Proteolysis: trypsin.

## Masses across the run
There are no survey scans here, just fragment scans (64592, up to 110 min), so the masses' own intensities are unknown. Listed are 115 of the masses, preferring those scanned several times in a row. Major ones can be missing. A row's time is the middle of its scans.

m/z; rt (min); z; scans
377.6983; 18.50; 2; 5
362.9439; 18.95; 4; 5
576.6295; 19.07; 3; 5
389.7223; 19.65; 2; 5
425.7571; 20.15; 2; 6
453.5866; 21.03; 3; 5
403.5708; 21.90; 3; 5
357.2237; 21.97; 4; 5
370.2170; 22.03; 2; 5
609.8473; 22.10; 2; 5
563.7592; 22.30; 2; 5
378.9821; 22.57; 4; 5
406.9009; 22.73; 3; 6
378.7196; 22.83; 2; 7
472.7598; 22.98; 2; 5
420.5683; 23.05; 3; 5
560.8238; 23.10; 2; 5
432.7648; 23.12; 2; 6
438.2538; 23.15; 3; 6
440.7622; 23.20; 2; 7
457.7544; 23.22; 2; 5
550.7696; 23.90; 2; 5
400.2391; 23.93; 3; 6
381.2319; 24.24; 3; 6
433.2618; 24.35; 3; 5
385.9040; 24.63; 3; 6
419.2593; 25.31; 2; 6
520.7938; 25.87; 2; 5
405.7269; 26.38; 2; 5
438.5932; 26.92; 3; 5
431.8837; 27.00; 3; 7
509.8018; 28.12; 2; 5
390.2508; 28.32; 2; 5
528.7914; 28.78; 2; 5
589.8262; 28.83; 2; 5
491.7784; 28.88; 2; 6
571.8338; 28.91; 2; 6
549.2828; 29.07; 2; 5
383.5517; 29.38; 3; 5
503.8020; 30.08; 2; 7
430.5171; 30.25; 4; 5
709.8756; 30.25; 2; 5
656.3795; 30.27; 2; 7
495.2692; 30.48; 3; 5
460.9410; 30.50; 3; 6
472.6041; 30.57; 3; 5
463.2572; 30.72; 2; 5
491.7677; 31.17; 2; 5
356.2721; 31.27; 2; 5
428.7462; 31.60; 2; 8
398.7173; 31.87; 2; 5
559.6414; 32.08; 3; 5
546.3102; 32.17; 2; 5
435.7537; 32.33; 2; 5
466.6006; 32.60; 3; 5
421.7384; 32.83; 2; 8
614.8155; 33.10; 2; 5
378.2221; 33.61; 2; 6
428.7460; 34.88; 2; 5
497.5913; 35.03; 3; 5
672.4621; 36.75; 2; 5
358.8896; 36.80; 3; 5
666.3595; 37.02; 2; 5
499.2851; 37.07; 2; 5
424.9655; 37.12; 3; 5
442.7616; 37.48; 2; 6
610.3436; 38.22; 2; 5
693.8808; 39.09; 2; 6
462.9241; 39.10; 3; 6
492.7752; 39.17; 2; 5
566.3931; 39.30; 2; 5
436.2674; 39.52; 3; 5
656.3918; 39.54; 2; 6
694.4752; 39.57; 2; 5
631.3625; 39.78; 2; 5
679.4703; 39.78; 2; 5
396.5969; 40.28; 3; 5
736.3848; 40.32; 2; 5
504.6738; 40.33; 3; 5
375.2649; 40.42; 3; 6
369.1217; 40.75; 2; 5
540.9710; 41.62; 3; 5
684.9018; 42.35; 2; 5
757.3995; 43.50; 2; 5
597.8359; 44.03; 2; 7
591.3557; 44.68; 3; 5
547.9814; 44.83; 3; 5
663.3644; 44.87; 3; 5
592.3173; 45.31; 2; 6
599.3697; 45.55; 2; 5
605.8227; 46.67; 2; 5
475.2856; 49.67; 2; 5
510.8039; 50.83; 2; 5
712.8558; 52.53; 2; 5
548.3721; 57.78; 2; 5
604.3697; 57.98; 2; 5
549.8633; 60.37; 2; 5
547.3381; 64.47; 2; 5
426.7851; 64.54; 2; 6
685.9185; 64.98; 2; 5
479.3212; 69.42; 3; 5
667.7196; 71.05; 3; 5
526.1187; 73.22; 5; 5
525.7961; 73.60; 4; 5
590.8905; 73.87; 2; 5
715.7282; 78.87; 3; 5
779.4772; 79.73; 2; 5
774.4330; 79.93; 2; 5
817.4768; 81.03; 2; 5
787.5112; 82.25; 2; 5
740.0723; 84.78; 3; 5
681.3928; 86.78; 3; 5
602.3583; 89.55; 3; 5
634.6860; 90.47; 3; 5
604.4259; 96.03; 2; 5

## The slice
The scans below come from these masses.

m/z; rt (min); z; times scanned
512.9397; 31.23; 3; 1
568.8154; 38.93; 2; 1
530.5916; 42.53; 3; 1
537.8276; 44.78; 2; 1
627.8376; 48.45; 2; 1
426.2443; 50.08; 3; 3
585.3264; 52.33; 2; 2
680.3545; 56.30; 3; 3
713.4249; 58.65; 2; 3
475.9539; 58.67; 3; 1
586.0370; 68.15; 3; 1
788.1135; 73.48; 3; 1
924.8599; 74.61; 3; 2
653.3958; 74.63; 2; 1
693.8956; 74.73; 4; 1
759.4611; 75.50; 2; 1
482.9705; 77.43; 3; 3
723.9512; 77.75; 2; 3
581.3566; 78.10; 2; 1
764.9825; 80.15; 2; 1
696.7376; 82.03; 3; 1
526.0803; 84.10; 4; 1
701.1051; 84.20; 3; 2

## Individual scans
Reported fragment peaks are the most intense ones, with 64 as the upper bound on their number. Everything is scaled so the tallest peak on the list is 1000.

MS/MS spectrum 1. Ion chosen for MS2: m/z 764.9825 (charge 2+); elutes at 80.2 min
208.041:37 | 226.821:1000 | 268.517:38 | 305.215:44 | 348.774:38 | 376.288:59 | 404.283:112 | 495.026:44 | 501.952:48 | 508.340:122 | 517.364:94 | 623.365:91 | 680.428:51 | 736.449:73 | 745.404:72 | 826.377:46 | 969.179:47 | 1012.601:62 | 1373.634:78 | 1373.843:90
Fragment annotation:
y2	508.340
y3	623.365
y4	736.449
y6	1012.601
b1	404.283
b2	517.364
b3	680.428
a1	376.288
whole tag	305.215
Best match: [TMTpro]-VIYILN[Deamidated]GK[TMTpro] (very high)

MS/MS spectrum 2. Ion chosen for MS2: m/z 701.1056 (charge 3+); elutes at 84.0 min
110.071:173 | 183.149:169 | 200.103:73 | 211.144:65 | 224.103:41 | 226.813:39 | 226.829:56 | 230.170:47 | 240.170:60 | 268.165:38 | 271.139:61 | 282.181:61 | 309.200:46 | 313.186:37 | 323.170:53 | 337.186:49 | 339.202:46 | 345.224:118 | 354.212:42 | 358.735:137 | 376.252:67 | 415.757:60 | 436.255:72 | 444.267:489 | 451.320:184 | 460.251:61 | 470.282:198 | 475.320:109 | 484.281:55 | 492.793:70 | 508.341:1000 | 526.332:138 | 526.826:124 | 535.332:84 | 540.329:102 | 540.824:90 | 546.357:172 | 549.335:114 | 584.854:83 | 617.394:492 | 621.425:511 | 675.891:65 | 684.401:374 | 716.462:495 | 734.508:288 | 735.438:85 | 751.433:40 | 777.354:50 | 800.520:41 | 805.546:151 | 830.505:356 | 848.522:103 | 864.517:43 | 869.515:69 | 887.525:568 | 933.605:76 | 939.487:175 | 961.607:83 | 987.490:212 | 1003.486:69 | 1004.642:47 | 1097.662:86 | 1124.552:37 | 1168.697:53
Fragment annotation:
y1	451.320
y2	508.341
y3	621.425
y4	734.508
y5	805.546
y6	933.605
y7	1004.642
b1	376.252
b2	475.320
b3	546.357
b4	617.394
b5	716.462
b6	830.505
b7	887.525
b9	1097.662
b10	1168.697
b7-H2O	869.515
internal-PI-CO	183.149
internal-AQ	200.103
internal-PI	211.144
internal-GPI	268.165
internal-VNG	271.139
internal-PIA	282.181
internal-IAQ	313.186
internal-GPIA	339.202
Best match: [TMTpro]-AVAAVNGPIAQALIGK[TMTpro] (low); [TMTpro]-AVAAVNGPIAQAILGK[TMTpro] (low)
Mass alone cannot separate the I and L versions.
Looks chimeric with: [TMTpro]-M[Oxidation]VVTLIHPIAMDDGLR/3 at m/z 701.05, with y3 345.224, y4 460.251, b4 751.433, y7 777.354, b5 864.517, y9 987.490, y10 1124.552

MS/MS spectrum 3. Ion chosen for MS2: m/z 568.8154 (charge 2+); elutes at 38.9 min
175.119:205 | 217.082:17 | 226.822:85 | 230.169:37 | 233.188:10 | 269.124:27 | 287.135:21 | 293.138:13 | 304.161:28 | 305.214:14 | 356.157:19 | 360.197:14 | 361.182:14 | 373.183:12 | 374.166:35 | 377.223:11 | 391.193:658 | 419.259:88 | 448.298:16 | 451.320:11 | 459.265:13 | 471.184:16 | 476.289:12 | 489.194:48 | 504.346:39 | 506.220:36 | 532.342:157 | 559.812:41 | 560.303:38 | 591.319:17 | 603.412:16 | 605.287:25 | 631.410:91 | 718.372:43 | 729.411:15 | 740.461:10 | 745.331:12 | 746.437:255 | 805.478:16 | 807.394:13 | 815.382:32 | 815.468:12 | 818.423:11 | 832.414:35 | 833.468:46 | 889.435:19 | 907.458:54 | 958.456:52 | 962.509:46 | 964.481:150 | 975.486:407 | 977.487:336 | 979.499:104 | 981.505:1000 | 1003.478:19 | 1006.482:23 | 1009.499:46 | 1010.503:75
Fragment annotation:
y1	175.119
y2	304.161
y3	391.193
y4	506.220
y5	605.287
y6	718.372
b1	419.259
b2	532.342
b3	631.410
b4	746.437
b5	833.468
b6	962.509
y2-NH3	287.135
y3-H2O	373.183
y3-NH3	374.166
y4-NH3	489.194
b4-NH3	729.411
a2	504.346
a3	603.412
a5	805.478
precursor-H2O²⁺	559.812
precursor-NH3²⁺	560.303
internal-SE	217.082
whole tag	305.214
Best match: [TMTpro]-NLVDSER (very high)

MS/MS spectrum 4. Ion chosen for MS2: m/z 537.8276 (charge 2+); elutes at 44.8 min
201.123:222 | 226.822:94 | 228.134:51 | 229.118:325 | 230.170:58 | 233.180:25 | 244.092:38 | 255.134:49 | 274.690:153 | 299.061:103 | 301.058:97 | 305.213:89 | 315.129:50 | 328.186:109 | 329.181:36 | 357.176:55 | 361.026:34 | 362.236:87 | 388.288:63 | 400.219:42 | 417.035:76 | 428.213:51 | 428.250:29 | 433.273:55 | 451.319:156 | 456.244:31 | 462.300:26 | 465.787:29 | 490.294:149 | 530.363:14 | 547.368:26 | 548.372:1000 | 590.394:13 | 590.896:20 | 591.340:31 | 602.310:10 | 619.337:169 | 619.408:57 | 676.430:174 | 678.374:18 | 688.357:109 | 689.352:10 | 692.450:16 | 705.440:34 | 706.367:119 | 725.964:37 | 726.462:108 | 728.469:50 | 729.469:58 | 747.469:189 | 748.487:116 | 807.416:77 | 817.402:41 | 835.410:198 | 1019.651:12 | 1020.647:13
Fragment annotation:
y1	451.319
y2	548.372
y3	619.408
y4	676.430
y5	747.469
b2	229.118
b3	328.186
b5	456.244
y2-H2O	530.363
a2	201.123
a5	428.250
internal-VAG	228.134
whole tag	305.213
Best match: DLVAGAPK[TMTpro] (very high)

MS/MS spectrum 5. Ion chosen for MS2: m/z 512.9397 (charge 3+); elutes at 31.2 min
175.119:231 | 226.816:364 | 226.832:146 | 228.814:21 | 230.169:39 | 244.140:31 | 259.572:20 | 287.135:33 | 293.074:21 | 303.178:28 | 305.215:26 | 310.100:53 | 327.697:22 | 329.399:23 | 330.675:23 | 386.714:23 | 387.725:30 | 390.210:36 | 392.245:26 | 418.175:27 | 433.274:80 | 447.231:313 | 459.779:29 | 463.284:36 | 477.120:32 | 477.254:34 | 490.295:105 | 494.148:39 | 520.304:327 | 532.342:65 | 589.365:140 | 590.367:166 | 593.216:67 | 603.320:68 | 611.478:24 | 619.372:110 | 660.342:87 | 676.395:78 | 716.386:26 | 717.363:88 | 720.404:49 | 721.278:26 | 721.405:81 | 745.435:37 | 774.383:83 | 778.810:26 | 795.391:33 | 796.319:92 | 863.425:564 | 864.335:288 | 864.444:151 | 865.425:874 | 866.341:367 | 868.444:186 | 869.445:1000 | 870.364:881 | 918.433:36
Fragment annotation:
y1	175.119
y3	303.178
y4	390.210
y5	447.231
y7	603.320
y8	660.342
y8²⁺	330.675
y9	717.363
y10	774.383
y12	918.433
b1	392.245
b2	463.284
b3	520.304
b4	619.372
b5	676.395
whole tag	305.215
Best match: [TMTpro]-SAGVGSGGGGVGSAGR (very high)

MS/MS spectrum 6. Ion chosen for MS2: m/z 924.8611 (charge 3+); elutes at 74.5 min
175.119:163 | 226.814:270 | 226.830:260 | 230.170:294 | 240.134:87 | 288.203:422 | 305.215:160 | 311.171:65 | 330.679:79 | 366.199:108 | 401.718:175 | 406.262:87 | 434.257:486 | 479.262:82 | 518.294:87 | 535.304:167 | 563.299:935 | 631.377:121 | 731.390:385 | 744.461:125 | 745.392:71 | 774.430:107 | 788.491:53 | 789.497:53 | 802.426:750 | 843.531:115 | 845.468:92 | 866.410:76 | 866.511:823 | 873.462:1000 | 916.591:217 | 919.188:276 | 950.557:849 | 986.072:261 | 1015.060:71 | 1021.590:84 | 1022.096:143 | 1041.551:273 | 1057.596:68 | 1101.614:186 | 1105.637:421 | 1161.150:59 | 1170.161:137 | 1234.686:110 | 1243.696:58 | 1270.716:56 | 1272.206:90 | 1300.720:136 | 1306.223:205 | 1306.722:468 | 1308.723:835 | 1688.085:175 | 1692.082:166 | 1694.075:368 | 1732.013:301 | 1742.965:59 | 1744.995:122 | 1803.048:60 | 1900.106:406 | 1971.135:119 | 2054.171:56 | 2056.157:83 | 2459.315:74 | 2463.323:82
Fragment annotation:
y1	175.119
y2	288.203
y4	518.294
y5	631.377
y6	744.461
y7	843.531
y9	1101.614
y12	1732.013
y12²⁺	866.511
y13	1803.048
y14	1900.106
y14²⁺	950.557
y15	1971.135
y15²⁺	986.072
y16²⁺	1021.590
y18²⁺	1105.637
y19²⁺	1170.161
b1	434.257
b2	563.299
b4	731.390
b5	802.426
b6	873.462
b8	1041.551
b14²⁺	1015.060
y19-H2O²⁺	1161.150
a1	406.262
a2	535.304
a5	774.430
a6	845.468
precursor-NH3³⁺	919.188
internal-PAA	240.134
internal-PAAA	311.171
internal-PAAAPA	479.262
whole tag	305.215
y16²⁺ isotope	1022.096
Best match: [TMTpro]-EEPAAAPAPTK[TMTpro]EEVLLTEIR (very high)

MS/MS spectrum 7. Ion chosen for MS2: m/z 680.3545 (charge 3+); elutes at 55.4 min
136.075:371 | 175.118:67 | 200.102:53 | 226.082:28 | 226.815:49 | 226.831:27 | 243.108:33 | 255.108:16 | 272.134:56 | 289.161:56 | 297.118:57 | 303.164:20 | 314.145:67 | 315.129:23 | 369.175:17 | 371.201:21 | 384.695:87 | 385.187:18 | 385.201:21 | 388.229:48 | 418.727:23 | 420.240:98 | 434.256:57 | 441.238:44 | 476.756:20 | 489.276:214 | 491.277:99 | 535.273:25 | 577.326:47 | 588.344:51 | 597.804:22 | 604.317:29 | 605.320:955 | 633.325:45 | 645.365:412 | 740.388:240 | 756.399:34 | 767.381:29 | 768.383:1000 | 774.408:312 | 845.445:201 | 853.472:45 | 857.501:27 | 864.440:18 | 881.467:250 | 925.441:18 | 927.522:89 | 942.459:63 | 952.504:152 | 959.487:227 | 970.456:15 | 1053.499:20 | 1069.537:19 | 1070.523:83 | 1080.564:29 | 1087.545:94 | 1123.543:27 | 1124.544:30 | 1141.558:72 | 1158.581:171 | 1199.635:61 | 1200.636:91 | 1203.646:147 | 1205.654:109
Fragment annotation:
y1	175.118
y2	289.161
y3	388.229
y4	489.276
y5	588.344
y6	645.365
y7	774.408
y8	845.445
y9	959.487
y10	1087.545
y11	1158.581
b1	420.240
b2	491.277
b3	605.320
b4	768.383
b5	881.467
b6	952.504
b7	1080.564
y2-NH3	272.134
y3-NH3	371.201
y7-H2O	756.399
y9-NH3	942.459
y10-H2O	1069.537
y10-NH3	1070.523
y10-H2O²⁺	535.273
y11-NH3	1141.558
b5-NH3	864.440
a3	577.326
a4	740.388
a5	853.472
internal-AQ	200.102
internal-QN	243.108
internal-NAE-H2O	297.118
internal-AQN	314.145
internal-NAE	315.129
Y immonium	136.075
Best match: [TMTpro]-DANYIAQNAEGVTVNR (very high)

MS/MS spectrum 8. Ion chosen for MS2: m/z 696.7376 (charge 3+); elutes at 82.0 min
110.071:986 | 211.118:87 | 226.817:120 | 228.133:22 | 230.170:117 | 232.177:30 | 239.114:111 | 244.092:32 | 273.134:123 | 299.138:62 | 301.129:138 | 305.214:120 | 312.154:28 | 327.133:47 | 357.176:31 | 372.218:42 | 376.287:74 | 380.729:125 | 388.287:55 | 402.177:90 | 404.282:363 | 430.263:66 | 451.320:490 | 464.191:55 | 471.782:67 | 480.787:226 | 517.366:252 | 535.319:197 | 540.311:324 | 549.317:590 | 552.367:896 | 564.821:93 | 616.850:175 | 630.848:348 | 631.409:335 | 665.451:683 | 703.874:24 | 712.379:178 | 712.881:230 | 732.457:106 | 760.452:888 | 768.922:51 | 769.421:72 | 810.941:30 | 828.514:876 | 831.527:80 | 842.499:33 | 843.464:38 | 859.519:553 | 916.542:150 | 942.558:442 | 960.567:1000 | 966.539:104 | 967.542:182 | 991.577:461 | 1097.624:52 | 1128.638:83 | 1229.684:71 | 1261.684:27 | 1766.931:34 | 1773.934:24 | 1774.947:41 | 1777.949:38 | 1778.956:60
Fragment annotation:
y1	451.320
y2	552.367
y3	665.451
y4	828.514
y5	991.577
y6	1128.638
y6²⁺	564.821
y7	1229.684
b1	404.282
b2	517.366
b3	631.409
b4	760.452
b5	859.519
b6	960.567
b7	1097.624
b7²⁺	549.317
b8²⁺	630.848
b9²⁺	712.379
b10²⁺	768.922
b5-NH3	842.499
b6-H2O	942.558
b7-H2O²⁺	540.311
a1	376.287
a4	732.457
a5	831.527
internal-TH-CO	211.118
internal-LN	228.133
internal-TH	239.114
internal-NE	244.092
internal-HY-CO	273.134
internal-YY-CO	299.138
internal-HY	301.129
internal-YY	327.133
internal-LNE	357.176
internal-THY	402.177
internal-HYY	464.191
H immonium	110.071
whole tag	305.214
b9²⁺ isotope	712.881
b10²⁺ isotope	769.421
Best match: [TMTpro]-VLNEVTHYYLTK[TMTpro] (very high)

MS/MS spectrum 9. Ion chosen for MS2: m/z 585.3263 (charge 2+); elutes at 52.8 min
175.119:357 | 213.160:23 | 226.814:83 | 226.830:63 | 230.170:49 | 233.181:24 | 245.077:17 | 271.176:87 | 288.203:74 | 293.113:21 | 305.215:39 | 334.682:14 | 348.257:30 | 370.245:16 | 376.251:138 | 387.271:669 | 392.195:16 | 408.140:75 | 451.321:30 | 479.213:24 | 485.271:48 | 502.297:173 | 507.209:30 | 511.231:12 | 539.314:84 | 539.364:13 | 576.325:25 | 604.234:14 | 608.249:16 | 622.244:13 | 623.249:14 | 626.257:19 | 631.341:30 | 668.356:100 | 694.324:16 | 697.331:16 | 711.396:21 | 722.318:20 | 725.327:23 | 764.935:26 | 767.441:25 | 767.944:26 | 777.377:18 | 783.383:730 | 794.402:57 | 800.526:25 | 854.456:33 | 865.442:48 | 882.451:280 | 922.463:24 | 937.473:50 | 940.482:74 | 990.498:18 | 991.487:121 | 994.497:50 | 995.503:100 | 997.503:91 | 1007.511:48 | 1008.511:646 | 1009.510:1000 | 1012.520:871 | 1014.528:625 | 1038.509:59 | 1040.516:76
Fragment annotation:
y1	175.119
y2	288.203
y3	387.271
y4	502.297
y5	631.341
y6	794.402
b1	376.251
b2	539.314
b3	668.356
b4	783.383
b5	882.451
y2-NH3	271.176
y3-NH3	370.245
y4-NH3	485.271
y6-NH3	777.377
a1	348.257
a5	854.456
precursor-H2O²⁺	576.325
internal-YED	408.140
internal-YEDV	507.209
whole tag	305.215
Best match: [TMTpro]-AYEDVIR (very high)

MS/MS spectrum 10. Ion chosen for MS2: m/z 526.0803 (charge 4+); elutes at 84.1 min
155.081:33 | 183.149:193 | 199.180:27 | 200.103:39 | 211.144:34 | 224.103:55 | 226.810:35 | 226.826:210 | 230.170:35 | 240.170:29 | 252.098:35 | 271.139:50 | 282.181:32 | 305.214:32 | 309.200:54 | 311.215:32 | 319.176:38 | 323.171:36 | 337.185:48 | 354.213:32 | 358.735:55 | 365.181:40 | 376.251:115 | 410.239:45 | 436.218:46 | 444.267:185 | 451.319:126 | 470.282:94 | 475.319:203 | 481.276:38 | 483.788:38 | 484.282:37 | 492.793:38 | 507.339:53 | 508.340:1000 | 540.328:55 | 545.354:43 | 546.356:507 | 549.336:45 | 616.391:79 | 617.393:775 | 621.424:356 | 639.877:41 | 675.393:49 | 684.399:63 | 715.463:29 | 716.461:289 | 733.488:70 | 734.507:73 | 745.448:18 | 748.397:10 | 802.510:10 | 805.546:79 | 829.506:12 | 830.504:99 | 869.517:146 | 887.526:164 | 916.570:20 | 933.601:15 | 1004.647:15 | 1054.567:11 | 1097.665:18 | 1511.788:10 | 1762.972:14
Fragment annotation:
y1	451.319
y2	508.340
y3	621.424
y3²⁺	311.215
y4	734.507
y5	805.546
y6	933.601
y7	1004.647
b1	376.251
b2	475.319
b3	546.356
b4	617.393
b5	716.461
b6	830.504
b7	887.526
b9	1097.665
y6-NH3	916.570
b7-H2O	869.517
a6	802.510
internal-GP	155.081
internal-PI-CO	183.149
internal-AQ	200.103
internal-PI	211.144
internal-VNG	271.139
internal-PIA	282.181
internal-PIAQ	410.239
internal-PIAQA	481.276
whole tag	305.214
Best match: [TMTpro]-AVAAVNGPIAQALIGK[TMTpro] (low); [TMTpro]-AVAAVNGPIAQAILGK[TMTpro] (low)
Mass alone cannot separate the I and L versions.

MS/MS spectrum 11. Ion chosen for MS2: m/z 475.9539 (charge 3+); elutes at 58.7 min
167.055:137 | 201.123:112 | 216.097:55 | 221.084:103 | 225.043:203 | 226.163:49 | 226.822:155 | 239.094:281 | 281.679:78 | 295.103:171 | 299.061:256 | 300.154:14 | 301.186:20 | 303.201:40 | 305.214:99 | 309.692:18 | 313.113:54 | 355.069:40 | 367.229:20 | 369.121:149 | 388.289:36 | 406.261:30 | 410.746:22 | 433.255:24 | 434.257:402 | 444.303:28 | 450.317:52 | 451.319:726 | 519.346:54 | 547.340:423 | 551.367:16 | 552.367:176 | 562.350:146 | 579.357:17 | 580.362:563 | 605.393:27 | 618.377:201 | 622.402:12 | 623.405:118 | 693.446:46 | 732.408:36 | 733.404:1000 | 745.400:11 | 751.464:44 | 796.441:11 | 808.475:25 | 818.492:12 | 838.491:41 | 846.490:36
Fragment annotation:
y1	451.319
y1²⁺	226.163
y2	580.362
y3	693.446
y4	808.475
b1	434.257
b2	547.340
b3	618.377
b4	733.404
b5	846.490
y2-H2O	562.350
y2-H2O²⁺	281.679
a1	406.261
a2	519.346
a5	818.492
internal-IAD	300.154
whole tag	305.214
Best match: [TMTpro]-EIADIEK[TMTpro] (low); [TMTpro]-EIADLEK[TMTpro] (low)
Mass alone cannot separate the I and L versions.

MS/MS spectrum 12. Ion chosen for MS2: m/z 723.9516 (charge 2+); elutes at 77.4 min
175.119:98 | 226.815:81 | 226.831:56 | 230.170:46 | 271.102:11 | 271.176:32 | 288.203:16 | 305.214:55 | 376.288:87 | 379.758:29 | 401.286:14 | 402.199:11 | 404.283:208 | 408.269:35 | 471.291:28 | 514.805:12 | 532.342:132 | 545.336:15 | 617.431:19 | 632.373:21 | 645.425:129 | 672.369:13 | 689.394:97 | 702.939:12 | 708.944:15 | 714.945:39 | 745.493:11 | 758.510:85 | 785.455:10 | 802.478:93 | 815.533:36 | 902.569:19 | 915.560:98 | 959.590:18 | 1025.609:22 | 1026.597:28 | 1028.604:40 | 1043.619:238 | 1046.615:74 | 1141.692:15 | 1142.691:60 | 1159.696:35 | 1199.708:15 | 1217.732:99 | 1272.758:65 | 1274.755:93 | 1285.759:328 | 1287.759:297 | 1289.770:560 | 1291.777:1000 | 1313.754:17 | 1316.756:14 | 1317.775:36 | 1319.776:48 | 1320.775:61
Fragment annotation:
y1	175.119
y2	288.203
y3	401.286
y5	545.336
y6	632.373
y7	689.394
y8	802.478
y9	915.560
y10	1043.619
b1	404.283
b2	532.342
b3	645.425
b4	758.510
b5	815.533
b6	902.569
b7	959.590
b8	1046.615
b9	1159.696
y2-NH3	271.176
y4-NH3	471.291
y7-NH3	672.369
y8-NH3	785.455
y10-H2O	1025.609
y10-NH3	1026.597
b8-H2O	1028.604
b9-H2O	1141.692
a1	376.288
a3	617.431
precursor-H2O²⁺	714.945
whole tag	305.214
Best match: [TMTpro]-VQLLGSGSILR (very high)

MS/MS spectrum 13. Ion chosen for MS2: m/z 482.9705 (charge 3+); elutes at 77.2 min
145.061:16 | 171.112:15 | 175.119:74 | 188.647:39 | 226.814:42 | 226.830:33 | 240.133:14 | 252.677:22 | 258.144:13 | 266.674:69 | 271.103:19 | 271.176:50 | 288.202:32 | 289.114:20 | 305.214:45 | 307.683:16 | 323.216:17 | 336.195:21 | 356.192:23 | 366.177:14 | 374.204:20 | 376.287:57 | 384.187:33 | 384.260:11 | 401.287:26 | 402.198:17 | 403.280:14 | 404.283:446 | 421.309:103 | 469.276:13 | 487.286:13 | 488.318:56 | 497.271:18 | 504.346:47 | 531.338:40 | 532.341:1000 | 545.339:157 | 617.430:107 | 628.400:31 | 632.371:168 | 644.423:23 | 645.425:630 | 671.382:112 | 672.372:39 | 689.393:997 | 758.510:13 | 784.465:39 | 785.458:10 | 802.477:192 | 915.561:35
Same neutral mass as scan 12, in a different charge state and at about the same time. Recurring here: that scan's y1, y2, y3, y5, y6, y7, y8 and y9.
Fragment annotation:
y1	175.119
y2	288.202
y3	401.287
y4	488.318
y5	545.339
y6	632.371
y7	689.393
y8	802.477
y9	915.561
b1	404.283
b2	532.341
b3	645.425
b4	758.510
y2-NH3	271.176
y3-NH3	384.260
y6-H2O²⁺	307.683
y7-H2O	671.382
y7-NH3	672.372
y7-H2O²⁺	336.195
y8-H2O	784.465
b3-NH3	628.400
a1	376.287
a2	504.346
a3	617.430
internal-GS	145.061
internal-LG	171.112
internal-LGS-H2O	240.133
internal-LGS	258.144
internal-GSGS	289.114
whole tag	305.214
Best match: [TMTpro]-VQLLGSGSILR (very high)

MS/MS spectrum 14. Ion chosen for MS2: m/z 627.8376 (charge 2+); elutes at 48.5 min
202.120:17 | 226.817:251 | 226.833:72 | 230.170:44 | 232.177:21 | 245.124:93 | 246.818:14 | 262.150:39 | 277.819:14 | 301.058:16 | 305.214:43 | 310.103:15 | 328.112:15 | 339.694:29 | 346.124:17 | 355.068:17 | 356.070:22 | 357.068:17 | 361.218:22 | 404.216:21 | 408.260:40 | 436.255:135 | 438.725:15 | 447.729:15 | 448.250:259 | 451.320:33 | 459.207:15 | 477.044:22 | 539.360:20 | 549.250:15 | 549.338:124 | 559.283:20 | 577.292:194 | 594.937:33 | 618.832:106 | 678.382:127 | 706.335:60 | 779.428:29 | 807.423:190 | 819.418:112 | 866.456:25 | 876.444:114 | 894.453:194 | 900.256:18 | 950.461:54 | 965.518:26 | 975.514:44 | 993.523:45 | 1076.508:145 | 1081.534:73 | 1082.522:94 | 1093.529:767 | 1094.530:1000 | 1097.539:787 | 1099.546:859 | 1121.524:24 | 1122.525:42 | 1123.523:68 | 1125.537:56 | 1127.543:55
Fragment annotation:
y2	262.150
y3	361.218
y4	448.250
y5	577.292
y6	706.335
y7	819.418
b1	436.255
b2	549.338
b3	678.382
b4	807.423
b5	894.453
b6	993.523
y2-NH3	245.124
y5-H2O	559.283
b5-H2O	876.444
b6-H2O	975.514
a1	408.260
a4	779.428
a5	866.456
precursor-H2O²⁺	618.832
internal-EES-H2O	328.112
internal-EES	346.124
internal-IEES	459.207
whole tag	305.214
Best match: [TMTpro]-MIEESVSR (very high)

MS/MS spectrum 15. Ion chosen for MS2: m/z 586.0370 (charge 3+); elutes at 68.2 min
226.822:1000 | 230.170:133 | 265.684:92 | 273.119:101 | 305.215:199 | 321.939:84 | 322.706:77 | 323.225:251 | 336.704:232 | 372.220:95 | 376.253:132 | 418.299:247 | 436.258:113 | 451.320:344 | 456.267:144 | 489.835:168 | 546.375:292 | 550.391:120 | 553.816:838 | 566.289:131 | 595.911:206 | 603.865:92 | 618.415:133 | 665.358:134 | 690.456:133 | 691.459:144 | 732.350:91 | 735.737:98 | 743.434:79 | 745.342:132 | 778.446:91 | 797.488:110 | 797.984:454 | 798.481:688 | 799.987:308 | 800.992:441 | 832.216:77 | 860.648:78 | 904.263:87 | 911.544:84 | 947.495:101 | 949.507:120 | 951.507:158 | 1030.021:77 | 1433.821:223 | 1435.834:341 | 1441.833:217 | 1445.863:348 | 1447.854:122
Fragment annotation:
y4	566.289
y5	665.358
y6	778.446
b1	418.299
b3²⁺	489.835
b4²⁺	546.375
b5²⁺	595.911
y2-NH3	273.119
whole tag	305.215
Best match: [TMTpro]-IK[TMTpro]QIVLYDR (high)

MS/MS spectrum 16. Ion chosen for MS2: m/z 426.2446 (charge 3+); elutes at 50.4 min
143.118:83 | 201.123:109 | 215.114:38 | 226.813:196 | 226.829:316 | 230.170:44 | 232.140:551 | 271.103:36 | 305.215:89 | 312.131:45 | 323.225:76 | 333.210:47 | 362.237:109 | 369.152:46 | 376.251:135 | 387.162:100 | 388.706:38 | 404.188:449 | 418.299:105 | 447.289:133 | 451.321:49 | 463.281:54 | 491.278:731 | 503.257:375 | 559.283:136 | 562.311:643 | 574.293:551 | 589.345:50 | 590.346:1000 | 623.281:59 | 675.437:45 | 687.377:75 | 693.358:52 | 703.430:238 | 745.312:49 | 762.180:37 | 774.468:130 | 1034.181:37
Fragment annotation: none made
Best match: no reliable match

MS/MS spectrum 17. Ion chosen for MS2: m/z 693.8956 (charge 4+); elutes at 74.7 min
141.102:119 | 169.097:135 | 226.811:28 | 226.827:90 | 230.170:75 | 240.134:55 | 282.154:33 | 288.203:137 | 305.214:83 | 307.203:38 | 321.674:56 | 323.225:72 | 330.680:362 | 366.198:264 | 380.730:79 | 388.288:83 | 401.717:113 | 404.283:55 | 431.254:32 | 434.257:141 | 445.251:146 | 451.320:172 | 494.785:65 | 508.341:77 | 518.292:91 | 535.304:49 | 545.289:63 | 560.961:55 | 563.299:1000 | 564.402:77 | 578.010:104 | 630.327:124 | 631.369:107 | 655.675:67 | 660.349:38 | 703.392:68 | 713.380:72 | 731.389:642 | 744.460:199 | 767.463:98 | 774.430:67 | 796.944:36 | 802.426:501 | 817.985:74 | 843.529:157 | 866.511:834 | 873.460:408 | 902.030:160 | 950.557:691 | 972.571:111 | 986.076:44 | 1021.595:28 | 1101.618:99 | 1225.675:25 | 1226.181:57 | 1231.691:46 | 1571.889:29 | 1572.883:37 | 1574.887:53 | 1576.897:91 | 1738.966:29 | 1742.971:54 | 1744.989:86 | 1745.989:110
The same neutral mass as scan 6, at another charge and at about the same time. Recurring here: scan 6's y4, y6, y7, y9, y12²⁺, y14²⁺, y15²⁺ and y16²⁺.
Fragment annotation:
y2	288.203
y4	518.292
y6	744.460
y7	843.529
y8	972.571
y9	1101.618
y10²⁺	767.463
y11²⁺	817.985
y12²⁺	866.511
y12³⁺	578.010
y13²⁺	902.030
y14²⁺	950.557
y15²⁺	986.076
y16²⁺	1021.595
b1	434.257
b2	563.299
b3	660.349
b4	731.389
b5	802.426
b6	873.460
b2-H2O	545.289
b4-H2O	713.380
a2	535.304
a4	703.392
a5	774.430
internal-PA-CO	141.102
internal-PA	169.097
internal-PAA	240.134
whole tag	305.214
Best match: [TMTpro]-EEPAAAPAPTK[TMTpro]EEVLLTEIR (very high)

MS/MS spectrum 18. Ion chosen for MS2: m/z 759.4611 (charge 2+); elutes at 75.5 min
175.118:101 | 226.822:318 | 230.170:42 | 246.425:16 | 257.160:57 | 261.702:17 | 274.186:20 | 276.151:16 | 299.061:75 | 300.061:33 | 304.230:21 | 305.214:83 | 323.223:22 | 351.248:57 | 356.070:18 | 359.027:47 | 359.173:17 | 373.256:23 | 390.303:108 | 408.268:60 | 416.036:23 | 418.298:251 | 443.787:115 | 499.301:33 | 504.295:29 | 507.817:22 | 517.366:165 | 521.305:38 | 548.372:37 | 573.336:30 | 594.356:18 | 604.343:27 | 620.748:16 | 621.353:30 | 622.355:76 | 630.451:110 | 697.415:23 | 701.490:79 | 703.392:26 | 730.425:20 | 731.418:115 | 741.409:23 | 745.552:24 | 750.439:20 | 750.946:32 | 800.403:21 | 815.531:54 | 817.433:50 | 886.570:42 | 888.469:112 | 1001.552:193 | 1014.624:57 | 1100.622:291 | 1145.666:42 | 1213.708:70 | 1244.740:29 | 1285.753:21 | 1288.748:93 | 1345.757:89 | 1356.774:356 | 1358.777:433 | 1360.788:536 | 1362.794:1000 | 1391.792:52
Fragment annotation:
y1	175.118
y2	274.186
y3	373.256
y4	504.295
y6	703.392
y7	817.433
y8	888.469
y9	1001.552
y10	1100.622
b1	418.298
b2	517.366
b3	630.451
b4	701.490
b5	815.531
b6	886.570
b7	1014.624
b8	1145.666
b9	1244.740
y2-NH3	257.160
y7-NH3	800.403
a1	390.303
precursor-NH3²⁺	750.946
internal-QMV	359.173
whole tag	305.214
Best match: [TMTpro]-LVLANAQMVVR (very high)

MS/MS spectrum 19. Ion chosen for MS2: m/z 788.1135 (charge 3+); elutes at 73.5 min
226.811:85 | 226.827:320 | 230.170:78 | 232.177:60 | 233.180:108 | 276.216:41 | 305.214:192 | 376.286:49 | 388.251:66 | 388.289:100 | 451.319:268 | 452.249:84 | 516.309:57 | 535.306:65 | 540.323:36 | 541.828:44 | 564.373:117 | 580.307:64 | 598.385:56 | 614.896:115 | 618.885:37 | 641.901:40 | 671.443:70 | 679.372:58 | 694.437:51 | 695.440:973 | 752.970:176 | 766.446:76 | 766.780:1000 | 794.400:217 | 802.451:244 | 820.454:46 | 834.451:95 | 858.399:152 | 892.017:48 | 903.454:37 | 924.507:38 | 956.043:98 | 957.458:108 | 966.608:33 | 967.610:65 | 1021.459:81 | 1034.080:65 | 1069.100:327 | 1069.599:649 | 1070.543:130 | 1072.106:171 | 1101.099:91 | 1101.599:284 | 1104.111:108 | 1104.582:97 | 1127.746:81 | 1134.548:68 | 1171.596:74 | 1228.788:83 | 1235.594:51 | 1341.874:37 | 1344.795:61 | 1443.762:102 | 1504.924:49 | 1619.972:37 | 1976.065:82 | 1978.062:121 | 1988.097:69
Fragment annotation:
y1	451.319
y2	598.385
y3	695.440
y4	1127.746
y4²⁺	564.373
y5	1228.788
y5²⁺	614.896
y6	1341.874
y6²⁺	671.443
y7	1504.924
y7²⁺	752.970
y8	1619.972
y9²⁺	892.017
y11²⁺	956.043
b1	452.249
b3	580.307
b5	858.399
b6	1021.459
b7	1134.548
b8	1235.594
b9²⁺	834.451
b3-CH4SO	516.309
b4-CH4SO	679.372
b5-CH4SO	794.400
b6-CH4SO	957.458
b7-CH4SO	1070.543
b8-CH4SO	1171.596
precursor-CH4SO³⁺	766.780
whole tag	305.214
Best match: [TMTpro]-M[Oxidation]GAYDYLTK[TMTpro]PFK[TMTpro] (very high)

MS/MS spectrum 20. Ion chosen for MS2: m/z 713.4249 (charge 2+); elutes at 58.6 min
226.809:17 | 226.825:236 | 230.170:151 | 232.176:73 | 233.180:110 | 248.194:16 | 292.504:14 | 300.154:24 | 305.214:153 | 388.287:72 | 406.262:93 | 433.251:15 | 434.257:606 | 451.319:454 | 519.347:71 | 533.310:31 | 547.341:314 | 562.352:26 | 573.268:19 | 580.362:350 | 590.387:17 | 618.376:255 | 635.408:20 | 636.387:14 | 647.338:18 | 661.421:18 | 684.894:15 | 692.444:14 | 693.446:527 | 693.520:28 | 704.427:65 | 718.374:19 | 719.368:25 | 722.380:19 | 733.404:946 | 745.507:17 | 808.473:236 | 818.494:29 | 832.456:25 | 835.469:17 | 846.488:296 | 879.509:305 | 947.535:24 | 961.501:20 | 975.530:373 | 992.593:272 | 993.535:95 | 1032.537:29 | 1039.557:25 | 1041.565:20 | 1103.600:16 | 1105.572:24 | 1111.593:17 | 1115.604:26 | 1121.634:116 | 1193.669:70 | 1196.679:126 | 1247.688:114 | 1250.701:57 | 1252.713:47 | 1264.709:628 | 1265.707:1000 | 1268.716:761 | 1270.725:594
Fragment annotation:
y1	451.319
y2	580.362
y3	693.446
y4	808.473
y5	879.509
y6	992.593
b1	434.257
b2	547.341
b3	618.376
b4	733.404
b5	846.488
b6	975.530
y2-H2O	562.352
a1	406.262
a2	519.347
a3	590.387
a5	818.494
a6	947.535
internal-IAD	300.154
whole tag	305.214
Best match: [TMTpro]-EIADIEK[TMTpro] (low); [TMTpro]-EIADLEK[TMTpro] (low)
Mass alone cannot separate the I and L versions.

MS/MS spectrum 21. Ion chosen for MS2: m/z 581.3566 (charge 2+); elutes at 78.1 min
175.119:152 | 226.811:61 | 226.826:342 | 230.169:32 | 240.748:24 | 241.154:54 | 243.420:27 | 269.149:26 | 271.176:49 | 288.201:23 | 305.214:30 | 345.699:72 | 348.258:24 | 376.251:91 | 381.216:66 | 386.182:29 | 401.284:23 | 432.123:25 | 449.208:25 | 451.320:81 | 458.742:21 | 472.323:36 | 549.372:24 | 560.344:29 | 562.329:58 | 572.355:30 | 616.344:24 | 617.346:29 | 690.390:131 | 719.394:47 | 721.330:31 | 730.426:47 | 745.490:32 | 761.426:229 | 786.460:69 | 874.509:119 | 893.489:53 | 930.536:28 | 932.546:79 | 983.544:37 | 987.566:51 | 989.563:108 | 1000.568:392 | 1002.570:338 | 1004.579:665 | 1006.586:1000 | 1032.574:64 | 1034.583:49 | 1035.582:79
Fragment annotation:
y1	175.119
y2	288.201
y3	401.284
y4	472.323
y6	786.460
b1	376.251
b2	562.329
b3	690.390
b4	761.426
b5	874.509
y2-NH3	271.176
a1	348.258
precursor-H2O²⁺	572.355
internal-WQA	386.182
whole tag	305.214
Best match: [TMTpro]-AWQALLR (very high)

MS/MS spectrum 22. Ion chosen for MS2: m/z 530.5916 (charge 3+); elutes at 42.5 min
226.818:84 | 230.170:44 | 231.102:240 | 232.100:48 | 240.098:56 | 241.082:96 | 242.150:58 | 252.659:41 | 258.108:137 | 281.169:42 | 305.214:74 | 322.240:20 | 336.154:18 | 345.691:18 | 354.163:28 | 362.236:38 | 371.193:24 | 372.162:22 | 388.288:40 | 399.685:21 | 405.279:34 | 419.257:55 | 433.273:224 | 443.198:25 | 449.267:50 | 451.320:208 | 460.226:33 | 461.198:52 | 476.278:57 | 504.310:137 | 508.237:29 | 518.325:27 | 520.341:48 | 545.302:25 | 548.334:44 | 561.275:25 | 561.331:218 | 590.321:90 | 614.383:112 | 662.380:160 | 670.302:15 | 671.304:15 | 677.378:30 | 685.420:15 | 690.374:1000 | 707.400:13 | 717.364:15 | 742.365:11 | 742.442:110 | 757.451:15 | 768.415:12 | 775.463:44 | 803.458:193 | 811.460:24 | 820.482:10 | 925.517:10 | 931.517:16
Fragment annotation: none made
Best match: unidentified

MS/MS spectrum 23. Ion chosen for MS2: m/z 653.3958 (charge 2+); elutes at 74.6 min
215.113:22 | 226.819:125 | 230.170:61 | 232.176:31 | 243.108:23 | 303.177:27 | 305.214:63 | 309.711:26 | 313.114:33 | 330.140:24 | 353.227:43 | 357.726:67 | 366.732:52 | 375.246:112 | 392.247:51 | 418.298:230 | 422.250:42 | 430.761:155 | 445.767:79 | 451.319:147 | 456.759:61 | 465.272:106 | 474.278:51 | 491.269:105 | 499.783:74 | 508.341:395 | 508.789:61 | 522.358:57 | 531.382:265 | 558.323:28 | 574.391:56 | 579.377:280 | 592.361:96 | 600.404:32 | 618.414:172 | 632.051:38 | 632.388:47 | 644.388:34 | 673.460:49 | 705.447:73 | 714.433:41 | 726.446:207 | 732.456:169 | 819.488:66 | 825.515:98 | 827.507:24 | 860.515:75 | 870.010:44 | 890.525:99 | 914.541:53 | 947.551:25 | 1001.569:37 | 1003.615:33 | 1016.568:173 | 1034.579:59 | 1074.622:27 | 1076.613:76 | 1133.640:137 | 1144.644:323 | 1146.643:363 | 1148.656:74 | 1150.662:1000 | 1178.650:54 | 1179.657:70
Fragment annotation:
y3	303.177
y8	827.507
y9	914.541
b1	392.247
b3	592.361
b4	705.447
b5	819.488
b6	890.525
b7	1003.615
y2-NH3	215.113
precursor-H2O²⁺	644.388
whole tag	305.214
Best match: [TMTpro]-SSLLNALAGR (high)

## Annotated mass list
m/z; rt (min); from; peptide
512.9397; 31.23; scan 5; [TMTpro]-SAGVGSGGGGVGSAGR
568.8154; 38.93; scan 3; [TMTpro]-NLVDSER
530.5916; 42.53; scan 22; unlabelled
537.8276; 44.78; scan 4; DLVAGAPK[TMTpro]
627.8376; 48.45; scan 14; [TMTpro]-MIEESVSR
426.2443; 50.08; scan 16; unlabelled
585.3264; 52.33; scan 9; [TMTpro]-AYEDVIR
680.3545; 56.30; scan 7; [TMTpro]-DANYIAQNAEGVTVNR
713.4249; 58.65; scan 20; [TMTpro]-EIADIEK[TMTpro] (I or L uncertain)
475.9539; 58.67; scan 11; [TMTpro]-EIADIEK[TMTpro] (I or L uncertain)
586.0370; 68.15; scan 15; [TMTpro]-IK[TMTpro]QIVLYDR
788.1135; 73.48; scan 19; [TMTpro]-M[Oxidation]GAYDYLTK[TMTpro]PFK[TMTpro]
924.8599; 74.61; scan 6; [TMTpro]-EEPAAAPAPTK[TMTpro]EEVLLTEIR
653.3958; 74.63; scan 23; [TMTpro]-SSLLNALAGR
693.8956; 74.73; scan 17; [TMTpro]-EEPAAAPAPTK[TMTpro]EEVLLTEIR
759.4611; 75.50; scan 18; [TMTpro]-LVLANAQMVVR
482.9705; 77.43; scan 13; [TMTpro]-VQLLGSGSILR
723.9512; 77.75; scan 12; [TMTpro]-VQLLGSGSILR
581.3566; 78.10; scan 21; [TMTpro]-AWQALLR
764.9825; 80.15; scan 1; [TMTpro]-VIYILN[Deamidated]GK[TMTpro]
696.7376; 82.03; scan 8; [TMTpro]-VLNEVTHYYLTK[TMTpro]
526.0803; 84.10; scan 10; [TMTpro]-AVAAVNGPIAQALIGK[TMTpro] (I or L uncertain)
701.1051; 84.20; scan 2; [TMTpro]-AVAAVNGPIAQALIGK[TMTpro] (I or L uncertain)